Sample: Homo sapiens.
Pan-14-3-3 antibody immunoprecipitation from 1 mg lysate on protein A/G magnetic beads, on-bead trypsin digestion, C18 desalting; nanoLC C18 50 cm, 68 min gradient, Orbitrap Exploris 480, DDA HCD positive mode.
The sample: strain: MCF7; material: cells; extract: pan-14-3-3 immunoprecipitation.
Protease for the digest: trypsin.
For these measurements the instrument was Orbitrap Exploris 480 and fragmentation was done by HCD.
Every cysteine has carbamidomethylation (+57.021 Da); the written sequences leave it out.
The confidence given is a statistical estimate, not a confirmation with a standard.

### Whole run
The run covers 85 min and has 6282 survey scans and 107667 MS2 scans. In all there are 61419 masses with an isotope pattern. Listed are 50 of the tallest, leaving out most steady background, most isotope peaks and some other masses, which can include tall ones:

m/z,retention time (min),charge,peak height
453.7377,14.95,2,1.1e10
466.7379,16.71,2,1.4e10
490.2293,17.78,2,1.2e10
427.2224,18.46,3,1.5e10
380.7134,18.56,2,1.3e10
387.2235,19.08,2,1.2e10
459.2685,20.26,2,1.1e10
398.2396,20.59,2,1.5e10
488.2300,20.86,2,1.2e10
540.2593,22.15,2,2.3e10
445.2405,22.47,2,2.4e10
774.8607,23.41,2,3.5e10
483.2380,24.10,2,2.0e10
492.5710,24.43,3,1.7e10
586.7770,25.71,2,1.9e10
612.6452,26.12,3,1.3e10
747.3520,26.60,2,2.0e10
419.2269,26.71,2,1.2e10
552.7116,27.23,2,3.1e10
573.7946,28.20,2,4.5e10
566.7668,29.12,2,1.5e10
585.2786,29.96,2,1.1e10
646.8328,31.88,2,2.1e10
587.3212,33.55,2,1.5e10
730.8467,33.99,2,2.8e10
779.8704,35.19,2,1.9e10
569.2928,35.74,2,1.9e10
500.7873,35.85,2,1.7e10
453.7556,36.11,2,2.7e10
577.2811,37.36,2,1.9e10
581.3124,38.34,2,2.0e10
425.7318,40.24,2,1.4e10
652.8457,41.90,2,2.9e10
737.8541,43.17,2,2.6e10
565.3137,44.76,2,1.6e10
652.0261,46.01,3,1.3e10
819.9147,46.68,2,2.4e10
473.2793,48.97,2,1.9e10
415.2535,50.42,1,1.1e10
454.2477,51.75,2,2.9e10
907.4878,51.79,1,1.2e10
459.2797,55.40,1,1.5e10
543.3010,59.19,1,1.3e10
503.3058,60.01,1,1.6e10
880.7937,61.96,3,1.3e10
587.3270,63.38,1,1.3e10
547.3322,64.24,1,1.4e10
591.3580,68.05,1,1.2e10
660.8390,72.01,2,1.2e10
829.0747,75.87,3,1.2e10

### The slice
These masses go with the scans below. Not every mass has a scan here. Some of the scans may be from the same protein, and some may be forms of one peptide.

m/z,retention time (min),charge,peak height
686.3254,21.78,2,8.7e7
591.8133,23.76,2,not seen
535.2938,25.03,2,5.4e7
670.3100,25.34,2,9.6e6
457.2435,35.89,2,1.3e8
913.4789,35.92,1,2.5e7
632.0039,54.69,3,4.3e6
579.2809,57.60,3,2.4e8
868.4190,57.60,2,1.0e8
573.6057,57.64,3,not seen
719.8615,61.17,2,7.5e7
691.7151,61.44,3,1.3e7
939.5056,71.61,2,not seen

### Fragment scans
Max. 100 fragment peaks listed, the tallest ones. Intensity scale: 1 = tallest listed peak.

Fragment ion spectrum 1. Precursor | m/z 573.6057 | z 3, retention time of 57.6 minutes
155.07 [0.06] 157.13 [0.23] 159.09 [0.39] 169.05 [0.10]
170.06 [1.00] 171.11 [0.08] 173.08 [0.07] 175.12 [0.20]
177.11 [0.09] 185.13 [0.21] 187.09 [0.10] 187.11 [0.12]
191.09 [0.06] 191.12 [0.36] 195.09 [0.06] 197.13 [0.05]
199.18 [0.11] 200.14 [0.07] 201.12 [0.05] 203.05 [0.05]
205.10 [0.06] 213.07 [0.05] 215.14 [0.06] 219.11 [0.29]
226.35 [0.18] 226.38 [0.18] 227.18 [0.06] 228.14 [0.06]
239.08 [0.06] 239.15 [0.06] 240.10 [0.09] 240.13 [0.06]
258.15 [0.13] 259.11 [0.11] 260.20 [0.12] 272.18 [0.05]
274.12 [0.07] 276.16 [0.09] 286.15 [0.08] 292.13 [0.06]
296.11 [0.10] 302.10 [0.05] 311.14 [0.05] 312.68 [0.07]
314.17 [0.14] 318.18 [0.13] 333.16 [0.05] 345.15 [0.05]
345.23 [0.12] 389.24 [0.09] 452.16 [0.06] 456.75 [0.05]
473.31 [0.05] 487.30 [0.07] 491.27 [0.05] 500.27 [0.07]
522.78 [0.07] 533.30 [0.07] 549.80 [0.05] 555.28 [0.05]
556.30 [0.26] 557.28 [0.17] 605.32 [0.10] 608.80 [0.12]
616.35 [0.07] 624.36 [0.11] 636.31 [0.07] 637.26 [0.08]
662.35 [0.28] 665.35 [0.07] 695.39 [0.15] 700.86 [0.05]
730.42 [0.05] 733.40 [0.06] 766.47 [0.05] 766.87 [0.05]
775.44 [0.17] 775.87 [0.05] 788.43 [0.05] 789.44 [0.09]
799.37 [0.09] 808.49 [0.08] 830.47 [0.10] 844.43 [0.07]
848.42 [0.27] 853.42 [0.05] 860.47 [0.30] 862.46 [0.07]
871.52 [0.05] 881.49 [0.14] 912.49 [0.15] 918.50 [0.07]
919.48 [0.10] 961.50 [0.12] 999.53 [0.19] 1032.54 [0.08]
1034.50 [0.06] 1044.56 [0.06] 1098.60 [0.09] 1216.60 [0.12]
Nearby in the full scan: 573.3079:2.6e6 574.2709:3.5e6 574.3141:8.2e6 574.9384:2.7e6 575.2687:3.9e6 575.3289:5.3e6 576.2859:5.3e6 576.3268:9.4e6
Proposed sequence: WCYQ[Ammonia-loss]VSHLSWLEK 0.75
Annotation: 159.09: W immonium, 258.15: y2-H2O, 276.16: y2, 389.24: y3, 456.75: y7++, 491.27: y8-H2O++, 500.27: y8++, 549.80: y9++, 605.32: y10++, 662.35: y5, 766.87: y12++, 775.44: y6, 912.49: y7, 999.53: y8, 1098.60: y9

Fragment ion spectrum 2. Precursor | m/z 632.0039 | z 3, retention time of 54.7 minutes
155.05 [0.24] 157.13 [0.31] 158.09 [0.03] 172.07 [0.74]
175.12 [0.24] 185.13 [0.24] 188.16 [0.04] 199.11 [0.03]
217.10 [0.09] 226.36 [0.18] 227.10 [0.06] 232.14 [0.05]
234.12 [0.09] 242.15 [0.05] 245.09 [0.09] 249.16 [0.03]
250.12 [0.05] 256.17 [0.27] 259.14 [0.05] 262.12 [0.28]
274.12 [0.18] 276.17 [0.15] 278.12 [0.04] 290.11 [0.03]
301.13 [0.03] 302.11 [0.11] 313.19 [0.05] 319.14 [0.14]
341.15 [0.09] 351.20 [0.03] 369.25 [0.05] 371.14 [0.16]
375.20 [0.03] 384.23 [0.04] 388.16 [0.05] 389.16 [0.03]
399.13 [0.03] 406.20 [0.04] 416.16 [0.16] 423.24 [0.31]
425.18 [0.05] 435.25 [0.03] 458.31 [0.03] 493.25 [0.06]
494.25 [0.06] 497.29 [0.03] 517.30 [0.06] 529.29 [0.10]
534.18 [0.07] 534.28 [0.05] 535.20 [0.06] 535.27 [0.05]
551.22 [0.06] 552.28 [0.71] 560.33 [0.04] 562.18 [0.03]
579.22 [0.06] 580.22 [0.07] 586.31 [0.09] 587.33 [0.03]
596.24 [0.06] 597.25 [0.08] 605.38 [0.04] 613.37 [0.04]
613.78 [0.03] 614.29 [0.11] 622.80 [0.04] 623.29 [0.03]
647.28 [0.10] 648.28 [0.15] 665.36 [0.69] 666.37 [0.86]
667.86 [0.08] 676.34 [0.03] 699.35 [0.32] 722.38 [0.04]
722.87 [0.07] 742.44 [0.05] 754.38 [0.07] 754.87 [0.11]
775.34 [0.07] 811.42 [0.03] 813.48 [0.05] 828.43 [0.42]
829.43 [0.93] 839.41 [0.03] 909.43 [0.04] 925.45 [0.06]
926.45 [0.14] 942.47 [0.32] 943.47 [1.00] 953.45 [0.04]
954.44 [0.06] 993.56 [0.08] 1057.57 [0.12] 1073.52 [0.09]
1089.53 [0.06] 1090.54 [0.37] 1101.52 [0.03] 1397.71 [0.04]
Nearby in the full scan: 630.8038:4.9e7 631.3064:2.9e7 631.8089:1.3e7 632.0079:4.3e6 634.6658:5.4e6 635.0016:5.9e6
Proposed sequence: AIALQPENPM[Oxidation]AHFLLGR 0.99
Annotation: 157.13: a2, 158.09: y1-NH3, 175.12: y1, 185.13: b2, 232.14: y2, 256.17: b3, 313.19: internal ALQ, 341.15: internal PEN, 369.25: b4, 458.31: y4, 529.29: y9++, 586.31: y10++, 605.38: y5, 699.35: y12++, 742.44: y6, 754.38: y13-H2O++, 754.87: y13-NH3++, 811.42: y14-NH3++, 813.48: y7, 943.47: y8-NH3, 993.56: y9-CH4SO, 1057.57: y9, 1397.71: y12
Likely interfering peptide: GNFNYIEFTR (2+), giving 172.07: b2, 276.17: y2, 319.14: b3, 423.24: y3, 552.28: y4, 596.24: b5, 665.36: y5, 828.43: y6, 942.47: y7, 1089.53: y8

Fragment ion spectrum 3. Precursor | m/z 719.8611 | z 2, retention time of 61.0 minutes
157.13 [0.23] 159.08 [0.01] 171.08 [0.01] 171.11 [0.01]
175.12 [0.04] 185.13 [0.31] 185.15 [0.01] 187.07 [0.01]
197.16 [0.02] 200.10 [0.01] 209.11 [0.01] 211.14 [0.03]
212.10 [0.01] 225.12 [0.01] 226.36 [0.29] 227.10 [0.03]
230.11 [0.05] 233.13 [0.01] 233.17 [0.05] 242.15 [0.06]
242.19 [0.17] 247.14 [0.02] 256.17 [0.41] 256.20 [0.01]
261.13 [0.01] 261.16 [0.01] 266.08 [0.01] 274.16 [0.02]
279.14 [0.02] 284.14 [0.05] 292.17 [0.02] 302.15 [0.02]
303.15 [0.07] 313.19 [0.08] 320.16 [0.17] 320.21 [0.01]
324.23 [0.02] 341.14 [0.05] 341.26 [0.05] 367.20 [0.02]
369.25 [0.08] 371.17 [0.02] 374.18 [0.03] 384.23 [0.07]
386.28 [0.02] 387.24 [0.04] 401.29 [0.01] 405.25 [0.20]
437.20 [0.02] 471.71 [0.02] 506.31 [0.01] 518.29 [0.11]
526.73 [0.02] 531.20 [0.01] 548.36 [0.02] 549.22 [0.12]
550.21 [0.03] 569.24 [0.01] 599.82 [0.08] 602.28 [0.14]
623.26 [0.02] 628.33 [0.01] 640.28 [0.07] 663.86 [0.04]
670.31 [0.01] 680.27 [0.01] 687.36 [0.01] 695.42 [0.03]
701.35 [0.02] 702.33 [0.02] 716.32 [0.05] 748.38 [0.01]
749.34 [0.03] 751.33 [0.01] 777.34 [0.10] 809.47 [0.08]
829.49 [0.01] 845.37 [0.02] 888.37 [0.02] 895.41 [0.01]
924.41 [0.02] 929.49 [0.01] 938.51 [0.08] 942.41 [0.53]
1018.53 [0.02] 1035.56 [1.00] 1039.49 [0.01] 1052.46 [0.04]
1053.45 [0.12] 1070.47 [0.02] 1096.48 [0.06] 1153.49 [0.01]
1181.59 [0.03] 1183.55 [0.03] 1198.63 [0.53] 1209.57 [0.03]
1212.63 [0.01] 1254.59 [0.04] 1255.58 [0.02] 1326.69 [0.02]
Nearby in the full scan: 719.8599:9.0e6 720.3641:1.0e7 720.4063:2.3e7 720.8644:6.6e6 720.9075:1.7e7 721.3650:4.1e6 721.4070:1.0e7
Relative to scan 2, the neutral mass is about 455.28 Da lighter. The peaks in common include that scan's b2, b3 and b4. Shifted by that mass, divided by the ion's charge: scan 2's y9 to 602.28 (y5 here), y12 to 942.41 (y8 here), y12++ to 471.71 (y8++ here).
Proposed sequence: AIALQPENPMAHF 0.99
Annotation: 157.13: a2, 185.13: b2, 256.17: b3, 303.15: y2, 313.19: internal ALQ, 341.14: internal PEN, 341.26: a4, 369.25: b4, 374.18: y3, 437.20: internal PMAH, 471.71: y8++, 526.73: y9-H2O++, 569.24: internal PENPM, 602.28: y5, 640.28: internal PENPMA, 716.32: y6, 845.37: y7, 924.41: y8-H2O, 942.41: y8, 1052.46: y9-H2O, 1053.45: y9-NH3, 1070.47: y9, 1183.55: y10, 1254.59: y11

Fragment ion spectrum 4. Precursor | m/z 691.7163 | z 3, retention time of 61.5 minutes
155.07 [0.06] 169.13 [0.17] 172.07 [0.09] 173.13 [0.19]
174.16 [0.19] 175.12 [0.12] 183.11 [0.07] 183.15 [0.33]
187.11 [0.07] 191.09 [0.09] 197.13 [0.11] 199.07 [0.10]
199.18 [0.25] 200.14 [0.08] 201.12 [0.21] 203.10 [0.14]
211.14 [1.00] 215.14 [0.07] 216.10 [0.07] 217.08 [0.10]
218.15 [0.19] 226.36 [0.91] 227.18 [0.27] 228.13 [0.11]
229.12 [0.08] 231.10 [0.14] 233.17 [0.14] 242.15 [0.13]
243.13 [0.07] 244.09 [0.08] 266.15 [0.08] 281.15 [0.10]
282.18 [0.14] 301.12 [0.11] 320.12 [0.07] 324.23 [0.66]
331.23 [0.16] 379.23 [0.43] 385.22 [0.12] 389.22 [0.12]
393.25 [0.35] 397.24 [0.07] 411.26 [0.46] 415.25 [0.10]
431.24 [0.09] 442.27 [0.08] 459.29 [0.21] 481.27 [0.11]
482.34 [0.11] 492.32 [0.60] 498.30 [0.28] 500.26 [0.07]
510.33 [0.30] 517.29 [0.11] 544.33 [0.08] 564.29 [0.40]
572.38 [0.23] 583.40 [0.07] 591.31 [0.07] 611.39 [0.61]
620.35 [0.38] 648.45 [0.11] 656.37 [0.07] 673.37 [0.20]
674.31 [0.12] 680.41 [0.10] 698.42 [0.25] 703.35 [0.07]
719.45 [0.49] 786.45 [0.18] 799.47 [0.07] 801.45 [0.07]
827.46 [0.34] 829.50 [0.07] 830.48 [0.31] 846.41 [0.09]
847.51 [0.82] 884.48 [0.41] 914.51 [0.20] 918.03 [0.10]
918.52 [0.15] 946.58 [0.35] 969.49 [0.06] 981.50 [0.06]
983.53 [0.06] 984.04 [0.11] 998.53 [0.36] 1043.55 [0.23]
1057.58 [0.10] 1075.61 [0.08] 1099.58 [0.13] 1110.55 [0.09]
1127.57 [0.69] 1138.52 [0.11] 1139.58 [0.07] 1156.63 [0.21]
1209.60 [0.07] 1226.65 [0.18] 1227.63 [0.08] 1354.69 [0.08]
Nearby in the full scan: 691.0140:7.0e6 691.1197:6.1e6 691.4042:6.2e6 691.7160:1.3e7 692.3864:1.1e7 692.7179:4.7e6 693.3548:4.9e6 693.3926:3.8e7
Proposed sequence: RVEILSEGNEVQFIQLAK 0.99
Annotation: 200.14: y2-H2O, 201.12: y2-NH3, 218.15: y2, 301.12: internal EGN, 331.23: y3, 385.22: b3, 389.22: internal QFI, 442.27: y4-NH3, 459.29: y4, 498.30: b4, 564.29: b10++, 572.38: y5, 583.40: a5, 611.39: b5, 680.41: b6-H2O, 698.42: b6, 719.45: y6, 799.47: a7, 827.46: b7, 830.48: y7-NH3, 847.51: y7, 884.48: b8, 946.58: y8, 981.50: b9-NH3, 998.53: b9, 1075.61: y9, 1099.58: a10, 1110.55: b10-NH3, 1127.57: b10, 1209.60: b11-NH3, 1226.65: b11, 1354.69: b12

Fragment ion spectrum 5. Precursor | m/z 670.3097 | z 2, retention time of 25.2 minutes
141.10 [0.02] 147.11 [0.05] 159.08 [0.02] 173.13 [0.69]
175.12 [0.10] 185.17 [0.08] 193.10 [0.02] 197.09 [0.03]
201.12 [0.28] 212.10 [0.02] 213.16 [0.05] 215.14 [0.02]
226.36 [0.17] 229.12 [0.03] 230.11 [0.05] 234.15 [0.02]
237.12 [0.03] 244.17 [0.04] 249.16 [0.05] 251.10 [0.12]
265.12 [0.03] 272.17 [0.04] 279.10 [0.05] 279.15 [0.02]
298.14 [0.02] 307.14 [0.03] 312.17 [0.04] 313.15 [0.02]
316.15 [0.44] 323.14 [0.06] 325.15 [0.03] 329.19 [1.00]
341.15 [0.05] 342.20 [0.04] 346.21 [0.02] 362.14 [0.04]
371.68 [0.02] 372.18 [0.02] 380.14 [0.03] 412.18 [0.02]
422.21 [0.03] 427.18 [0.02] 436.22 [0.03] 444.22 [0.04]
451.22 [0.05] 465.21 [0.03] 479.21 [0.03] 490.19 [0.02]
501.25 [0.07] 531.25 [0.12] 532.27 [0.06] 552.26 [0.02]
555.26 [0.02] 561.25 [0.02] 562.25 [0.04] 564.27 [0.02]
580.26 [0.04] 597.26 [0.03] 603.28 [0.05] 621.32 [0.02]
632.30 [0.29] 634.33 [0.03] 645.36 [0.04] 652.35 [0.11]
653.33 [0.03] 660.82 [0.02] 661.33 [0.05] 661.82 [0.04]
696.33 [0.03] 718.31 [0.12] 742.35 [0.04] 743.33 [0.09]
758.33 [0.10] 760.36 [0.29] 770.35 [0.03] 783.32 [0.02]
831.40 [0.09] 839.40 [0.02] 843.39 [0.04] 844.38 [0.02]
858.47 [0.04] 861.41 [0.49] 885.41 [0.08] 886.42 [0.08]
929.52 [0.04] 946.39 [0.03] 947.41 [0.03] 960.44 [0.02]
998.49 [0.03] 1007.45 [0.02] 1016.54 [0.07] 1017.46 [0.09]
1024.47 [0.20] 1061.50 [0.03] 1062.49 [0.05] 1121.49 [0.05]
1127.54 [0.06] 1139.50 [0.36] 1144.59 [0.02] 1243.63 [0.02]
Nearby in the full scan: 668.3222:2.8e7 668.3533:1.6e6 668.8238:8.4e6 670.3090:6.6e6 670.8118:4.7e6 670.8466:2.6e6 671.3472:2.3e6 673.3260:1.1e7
Proposed sequence: SLDYTQTSDPGR 0.99
Annotation: 173.13: a2, 175.12: y1, 201.12: b2, 212.10: internal TQ-H2O, 229.12: internal LD, 230.11: internal TQ, 237.12: internal YT-CO, 251.10: internal DY-CO, 265.12: internal YT, 279.10: internal DY, 298.14: b3-H2O, 312.17: y3-NH3, 316.15: b3, 329.19: y3, 362.14: internal DYT-H2O, 371.68: y7-H2O++, 380.14: internal DYT, 422.21: y8-H2O++, 444.22: y4, 451.22: a4, 479.21: b4, 531.25: y5, 561.25: y10-H2O++, 562.25: b5-H2O, 580.26: b5, 632.30: y6, 742.35: y7-H2O, 743.33: y7-NH3, 760.36: y7, 843.39: y8-H2O, 844.38: y8-NH3, 861.41: y8, 1007.45: y9-NH3, 1024.47: y9, 1121.49: y10-H2O, 1139.50: y10

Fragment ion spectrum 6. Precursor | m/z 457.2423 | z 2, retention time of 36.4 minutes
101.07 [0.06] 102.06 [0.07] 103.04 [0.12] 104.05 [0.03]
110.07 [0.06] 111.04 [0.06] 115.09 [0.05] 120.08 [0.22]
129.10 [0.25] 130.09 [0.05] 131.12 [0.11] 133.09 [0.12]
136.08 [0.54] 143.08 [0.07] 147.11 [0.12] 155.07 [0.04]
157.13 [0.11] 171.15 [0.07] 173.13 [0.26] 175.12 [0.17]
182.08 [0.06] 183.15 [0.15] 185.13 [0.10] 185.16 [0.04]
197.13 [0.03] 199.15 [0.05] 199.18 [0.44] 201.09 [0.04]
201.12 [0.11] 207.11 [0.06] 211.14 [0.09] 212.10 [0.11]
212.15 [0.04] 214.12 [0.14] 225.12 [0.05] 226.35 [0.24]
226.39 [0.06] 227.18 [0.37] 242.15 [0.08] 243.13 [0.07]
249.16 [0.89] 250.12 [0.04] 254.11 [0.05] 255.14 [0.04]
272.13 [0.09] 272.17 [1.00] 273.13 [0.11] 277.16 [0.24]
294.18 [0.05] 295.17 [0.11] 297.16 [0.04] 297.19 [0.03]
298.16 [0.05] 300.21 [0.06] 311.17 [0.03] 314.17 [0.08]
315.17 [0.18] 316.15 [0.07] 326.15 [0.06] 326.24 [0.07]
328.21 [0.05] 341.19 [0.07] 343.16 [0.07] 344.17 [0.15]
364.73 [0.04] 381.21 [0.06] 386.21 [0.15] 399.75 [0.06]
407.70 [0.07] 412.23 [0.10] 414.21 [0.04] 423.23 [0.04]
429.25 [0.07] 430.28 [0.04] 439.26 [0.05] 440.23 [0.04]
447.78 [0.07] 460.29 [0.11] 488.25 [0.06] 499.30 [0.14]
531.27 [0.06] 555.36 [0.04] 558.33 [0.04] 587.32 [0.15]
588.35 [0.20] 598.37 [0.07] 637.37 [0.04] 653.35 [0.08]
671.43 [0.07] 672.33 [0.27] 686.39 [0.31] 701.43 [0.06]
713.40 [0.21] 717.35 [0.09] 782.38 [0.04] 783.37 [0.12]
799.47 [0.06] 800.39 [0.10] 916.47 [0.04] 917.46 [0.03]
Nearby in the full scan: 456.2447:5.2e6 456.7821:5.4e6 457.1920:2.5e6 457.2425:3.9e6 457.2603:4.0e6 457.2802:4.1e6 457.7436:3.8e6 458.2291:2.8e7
Proposed sequence: IQSGFSFK 0.90
Annotation: 101.07: Q immonium, 120.08: F immonium, 129.10: y1-H2O, 130.09: y1-NH3, 147.11: y1, 225.12: b2-NH3, 242.15: b2, 277.16: y2-NH3, 294.18: y2, 311.17: b3-H2O, 381.21: y3, 672.33: y6, 782.38: y7-H2O, 783.37: y7-NH3, 800.39: y7

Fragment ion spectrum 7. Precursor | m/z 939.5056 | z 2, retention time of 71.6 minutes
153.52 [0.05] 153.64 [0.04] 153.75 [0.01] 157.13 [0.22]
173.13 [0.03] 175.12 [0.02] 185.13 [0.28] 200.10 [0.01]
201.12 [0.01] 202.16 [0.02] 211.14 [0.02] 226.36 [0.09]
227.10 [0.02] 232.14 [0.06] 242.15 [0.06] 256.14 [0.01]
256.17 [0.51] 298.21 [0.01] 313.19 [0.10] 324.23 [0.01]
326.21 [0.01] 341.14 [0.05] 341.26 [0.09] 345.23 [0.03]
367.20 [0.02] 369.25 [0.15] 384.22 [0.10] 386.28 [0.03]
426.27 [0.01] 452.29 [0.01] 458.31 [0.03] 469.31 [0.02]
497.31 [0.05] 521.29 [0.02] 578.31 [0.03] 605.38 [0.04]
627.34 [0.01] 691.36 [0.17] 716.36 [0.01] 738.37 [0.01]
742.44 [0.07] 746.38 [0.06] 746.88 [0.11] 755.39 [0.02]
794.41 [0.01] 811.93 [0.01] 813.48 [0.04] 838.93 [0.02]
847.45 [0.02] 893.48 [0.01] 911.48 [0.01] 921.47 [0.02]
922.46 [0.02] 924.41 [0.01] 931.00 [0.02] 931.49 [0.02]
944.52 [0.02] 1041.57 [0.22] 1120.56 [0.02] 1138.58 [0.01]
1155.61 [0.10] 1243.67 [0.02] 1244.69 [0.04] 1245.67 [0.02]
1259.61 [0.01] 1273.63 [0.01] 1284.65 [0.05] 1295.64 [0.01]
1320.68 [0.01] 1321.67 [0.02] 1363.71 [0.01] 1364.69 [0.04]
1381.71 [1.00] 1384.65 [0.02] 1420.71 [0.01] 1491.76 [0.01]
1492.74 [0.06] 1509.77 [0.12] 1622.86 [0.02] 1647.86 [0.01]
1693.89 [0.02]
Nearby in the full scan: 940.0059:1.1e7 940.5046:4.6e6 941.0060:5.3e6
Compared with scan 2, the neutral mass is about 15.99 Da lighter. The peaks in common include scan 2's b3, b4, y1, y2, y4, y5, y6 and y7. Shifted by that mass, divided by the ion's charge: that scan's y9 to 1041.57, y9++ to 521.29, y10++ to 578.31, y12 to 1381.71, y12++ to 691.36.
Proposed sequence: AIALQPENPMAHFLLGR 0.99
Annotation: 157.13: a2, 175.12: y1, 185.13: b2, 227.10: internal PE, 232.14: y2, 242.15: internal LQ, 256.17: b3, 298.21: internal IAL, 313.19: internal ALQ, 341.14: internal PEN, 341.26: a4, 345.23: y3, 369.25: b4, 426.27: internal IALQ, 458.31: y4, 469.31: a5, 497.31: b5, 521.29: y9++, 578.31: y10++, 605.38: y5, 691.36: y12++, 742.44: y6, 746.38: y13-H2O++, 746.88: y13-NH3++, 755.39: y13++, 811.93: y14++, 813.48: y7, 838.93: y15-NH3++, 847.45: y15++, 931.00: p-NH3++, 944.52: y8, 1041.57: y9, 1138.58: y10-NH3, 1155.61: y10, 1273.63: b12, 1284.65: y11, 1363.71: y12-H2O, 1364.69: y12-NH3, 1381.71: y12, 1420.71: b13, 1491.76: y13-H2O, 1492.74: y13-NH3, 1509.77: y13, 1622.86: y14, 1693.89: y15

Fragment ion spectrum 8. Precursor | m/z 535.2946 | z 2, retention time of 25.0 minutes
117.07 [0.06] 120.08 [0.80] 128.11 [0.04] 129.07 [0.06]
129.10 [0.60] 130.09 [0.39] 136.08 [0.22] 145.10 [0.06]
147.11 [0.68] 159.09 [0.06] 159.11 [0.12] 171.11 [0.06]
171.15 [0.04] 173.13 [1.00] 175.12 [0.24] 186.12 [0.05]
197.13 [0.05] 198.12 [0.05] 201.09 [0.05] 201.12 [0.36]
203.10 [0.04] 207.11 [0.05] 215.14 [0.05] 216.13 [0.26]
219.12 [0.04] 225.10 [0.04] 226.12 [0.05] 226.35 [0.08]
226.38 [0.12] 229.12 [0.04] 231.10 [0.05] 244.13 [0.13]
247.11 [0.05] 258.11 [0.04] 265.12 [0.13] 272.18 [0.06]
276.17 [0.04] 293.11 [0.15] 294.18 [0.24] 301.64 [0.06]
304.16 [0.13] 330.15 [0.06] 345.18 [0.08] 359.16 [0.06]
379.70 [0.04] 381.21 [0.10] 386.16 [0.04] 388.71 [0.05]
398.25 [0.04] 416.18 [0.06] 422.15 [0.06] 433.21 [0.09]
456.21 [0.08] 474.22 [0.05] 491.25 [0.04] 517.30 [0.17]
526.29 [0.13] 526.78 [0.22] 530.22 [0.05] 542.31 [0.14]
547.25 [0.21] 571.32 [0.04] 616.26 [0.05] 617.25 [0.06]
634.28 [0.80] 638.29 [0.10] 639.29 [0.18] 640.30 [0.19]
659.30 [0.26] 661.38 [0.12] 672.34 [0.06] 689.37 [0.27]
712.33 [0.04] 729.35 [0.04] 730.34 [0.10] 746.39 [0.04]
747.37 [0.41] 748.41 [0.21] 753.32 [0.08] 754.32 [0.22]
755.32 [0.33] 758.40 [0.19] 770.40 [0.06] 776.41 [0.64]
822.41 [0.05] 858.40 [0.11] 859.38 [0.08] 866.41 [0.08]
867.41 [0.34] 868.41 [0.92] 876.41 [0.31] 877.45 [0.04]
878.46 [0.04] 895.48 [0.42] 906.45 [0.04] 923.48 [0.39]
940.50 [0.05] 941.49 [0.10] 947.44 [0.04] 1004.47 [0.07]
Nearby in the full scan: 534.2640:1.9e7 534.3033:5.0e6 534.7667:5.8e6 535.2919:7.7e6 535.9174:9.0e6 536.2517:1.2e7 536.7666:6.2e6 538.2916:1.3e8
Against scan 6, this peptide measures about 156.10 Da heavier. Shared peaks include scan 6's y1, y2 and y3. Moved by the same mass: that scan's b2 to 398.25 (b3 here).
Proposed sequence: RIQSGFSFK 0.99
Annotation: 120.08: F immonium, 129.10: y1-H2O, 130.09: y1-NH3, 147.11: y1, 276.17: y2-H2O, 294.18: y2, 379.70: b7-H2O++, 381.21: y3, 388.71: b7++, 398.25: b3, 526.29: p-H2O++, 526.78: p-NH3++, 542.31: b5, 661.38: a6, 689.37: b6, 748.41: a7, 758.40: b7-H2O, 776.41: b7, 895.48: a8, 906.45: b8-NH3, 923.48: b8

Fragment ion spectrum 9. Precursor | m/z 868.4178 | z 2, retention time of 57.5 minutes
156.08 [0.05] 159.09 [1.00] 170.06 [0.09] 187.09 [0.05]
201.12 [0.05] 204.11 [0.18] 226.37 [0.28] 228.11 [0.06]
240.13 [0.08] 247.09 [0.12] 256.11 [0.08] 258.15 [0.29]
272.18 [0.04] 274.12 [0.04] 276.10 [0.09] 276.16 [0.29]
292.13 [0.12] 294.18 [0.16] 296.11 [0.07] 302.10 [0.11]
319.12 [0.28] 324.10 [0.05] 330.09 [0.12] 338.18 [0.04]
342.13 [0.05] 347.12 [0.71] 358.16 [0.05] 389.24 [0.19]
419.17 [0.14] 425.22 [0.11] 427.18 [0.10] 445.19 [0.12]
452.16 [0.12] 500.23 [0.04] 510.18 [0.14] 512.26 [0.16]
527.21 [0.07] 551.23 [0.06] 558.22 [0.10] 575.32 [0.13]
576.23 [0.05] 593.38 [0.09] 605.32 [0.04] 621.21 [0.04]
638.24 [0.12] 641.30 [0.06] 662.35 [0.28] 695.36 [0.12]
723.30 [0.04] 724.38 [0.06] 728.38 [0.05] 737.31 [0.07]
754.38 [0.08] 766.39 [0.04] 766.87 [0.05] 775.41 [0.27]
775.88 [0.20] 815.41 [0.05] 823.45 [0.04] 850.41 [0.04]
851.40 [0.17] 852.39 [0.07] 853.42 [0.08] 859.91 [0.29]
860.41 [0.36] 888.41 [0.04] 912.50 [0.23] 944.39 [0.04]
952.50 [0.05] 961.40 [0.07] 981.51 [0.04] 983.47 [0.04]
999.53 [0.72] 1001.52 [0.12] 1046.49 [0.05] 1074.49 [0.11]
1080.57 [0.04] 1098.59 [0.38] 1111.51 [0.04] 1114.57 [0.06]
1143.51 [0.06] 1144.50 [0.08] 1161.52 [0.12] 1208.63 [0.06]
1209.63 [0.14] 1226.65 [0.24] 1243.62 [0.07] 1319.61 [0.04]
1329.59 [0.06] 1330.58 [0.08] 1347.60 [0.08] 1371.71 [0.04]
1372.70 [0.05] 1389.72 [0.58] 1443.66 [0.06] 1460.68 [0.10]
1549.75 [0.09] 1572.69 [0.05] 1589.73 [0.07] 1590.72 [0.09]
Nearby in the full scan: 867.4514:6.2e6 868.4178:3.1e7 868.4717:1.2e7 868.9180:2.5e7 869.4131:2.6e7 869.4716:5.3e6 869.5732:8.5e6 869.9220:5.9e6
Proposed sequence: WCYQVSHLSWLEK 0.99
Annotation: 159.09: W immonium, 201.12: internal LS, 258.15: y2-H2O, 276.16: y2, 292.13: internal YQ, 296.11: internal CY-CO, 319.12: a2, 324.10: internal CY, 338.18: internal SHL, 347.12: b2, 389.24: y3, 452.16: internal CYQ, 510.18: b3, 551.23: internal CYQV, 575.32: y4, 605.32: y10-NH3++, 621.21: b4-NH3, 638.24: b4, 662.35: y5, 695.36: y11++, 737.31: b5, 766.87: y12-NH3++, 859.91: p-NH3++, 860.41: p-NH3++ isotope, 912.50: y7, 961.40: b7, 981.51: y8-H2O, 999.53: y8, 1046.49: a8, 1074.49: b8, 1098.59: y9, 1143.51: b9-H2O, 1144.50: b9-NH3, 1161.52: b9, 1208.63: y10-H2O, 1209.63: y10-NH3, 1226.65: y10, 1319.61: a10, 1329.59: b10-H2O, 1347.60: b10, 1371.71: y11-H2O, 1372.70: y11-NH3, 1389.72: y11, 1443.66: b11-NH3, 1460.68: b11, 1549.75: y12, 1572.69: b12-NH3, 1589.73: b12, 1590.72: b12 isotope

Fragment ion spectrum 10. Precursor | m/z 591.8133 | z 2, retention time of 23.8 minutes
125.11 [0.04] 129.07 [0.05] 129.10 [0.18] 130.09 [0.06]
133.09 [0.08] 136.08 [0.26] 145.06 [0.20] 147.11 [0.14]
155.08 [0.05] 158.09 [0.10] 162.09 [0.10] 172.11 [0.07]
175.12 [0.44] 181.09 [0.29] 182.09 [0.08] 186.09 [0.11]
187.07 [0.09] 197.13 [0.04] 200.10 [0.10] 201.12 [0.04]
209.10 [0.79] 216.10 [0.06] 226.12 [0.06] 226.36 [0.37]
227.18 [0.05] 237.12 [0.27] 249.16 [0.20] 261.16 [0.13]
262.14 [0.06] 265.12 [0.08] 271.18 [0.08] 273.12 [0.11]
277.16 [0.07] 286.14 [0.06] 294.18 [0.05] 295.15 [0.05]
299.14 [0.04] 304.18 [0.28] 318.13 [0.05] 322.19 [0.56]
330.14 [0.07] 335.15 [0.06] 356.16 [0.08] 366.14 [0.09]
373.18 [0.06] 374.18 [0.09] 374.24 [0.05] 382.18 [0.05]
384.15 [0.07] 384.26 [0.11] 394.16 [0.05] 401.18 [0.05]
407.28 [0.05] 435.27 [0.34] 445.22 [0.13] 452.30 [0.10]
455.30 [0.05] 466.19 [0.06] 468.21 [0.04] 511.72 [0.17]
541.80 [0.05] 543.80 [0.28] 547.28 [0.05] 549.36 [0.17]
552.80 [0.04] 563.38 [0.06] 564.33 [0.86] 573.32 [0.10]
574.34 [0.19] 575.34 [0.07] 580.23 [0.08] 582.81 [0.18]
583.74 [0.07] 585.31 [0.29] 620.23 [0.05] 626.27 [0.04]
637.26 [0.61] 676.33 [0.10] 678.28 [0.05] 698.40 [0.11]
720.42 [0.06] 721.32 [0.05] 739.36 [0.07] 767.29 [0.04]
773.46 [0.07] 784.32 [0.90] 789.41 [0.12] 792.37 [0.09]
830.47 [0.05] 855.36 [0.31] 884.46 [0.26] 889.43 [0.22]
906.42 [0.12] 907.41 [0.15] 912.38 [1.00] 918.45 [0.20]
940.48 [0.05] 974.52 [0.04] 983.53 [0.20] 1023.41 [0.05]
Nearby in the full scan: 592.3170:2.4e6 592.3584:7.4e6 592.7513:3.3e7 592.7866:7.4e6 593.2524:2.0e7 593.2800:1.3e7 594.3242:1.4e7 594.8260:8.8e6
Proposed sequence: QAVGELPQANR 0.70
Annotation: 158.09: y1-NH3, 172.11: a2, 175.12: y1, 182.09: b2-H2O, 200.10: b2, 271.18: a3, 468.21: b5-NH3, 582.81: p-H2O++, 585.31: y5, 698.40: y6, 884.46: y8, 983.53: y9

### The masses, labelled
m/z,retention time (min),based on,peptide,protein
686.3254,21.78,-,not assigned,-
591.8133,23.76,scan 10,QAVGELPQANR (uncertain),"RACGAP1, if the peptide is right"
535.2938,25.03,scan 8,RIQSGFSFK,RMDN3
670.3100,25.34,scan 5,SLDYTQTSDPGR,RMDN3
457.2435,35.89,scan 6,IQSGFSFK,RMDN3
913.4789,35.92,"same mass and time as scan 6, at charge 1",IQSGFSFK,RMDN3
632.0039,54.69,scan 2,AIALQPENPM[Oxidation]AHFLLGR,RMDN3
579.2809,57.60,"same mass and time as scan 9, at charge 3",WCYQVSHLSWLEK,RMDN3
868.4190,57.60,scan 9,WCYQVSHLSWLEK,RMDN3
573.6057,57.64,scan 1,WCYQ[Ammonia-loss]VSHLSWLEK (uncertain),"RMDN3, if the peptide is right"
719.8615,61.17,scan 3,AIALQPENPMAHF,RMDN3
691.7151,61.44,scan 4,RVEILSEGNEVQFIQLAK,RACGAP1
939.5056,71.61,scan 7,AIALQPENPMAHFLLGR,RMDN3

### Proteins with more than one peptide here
- Scans 2, 3, 5, 6, 7, 8 and 9: 6 peptides of Regulator of microtubule dynamics protein 3 (RMDN3, Q96TC7). These scans cover residues 50-61, 341-349 and 355-384 of its 470 residues. Scan 1 may belong here too.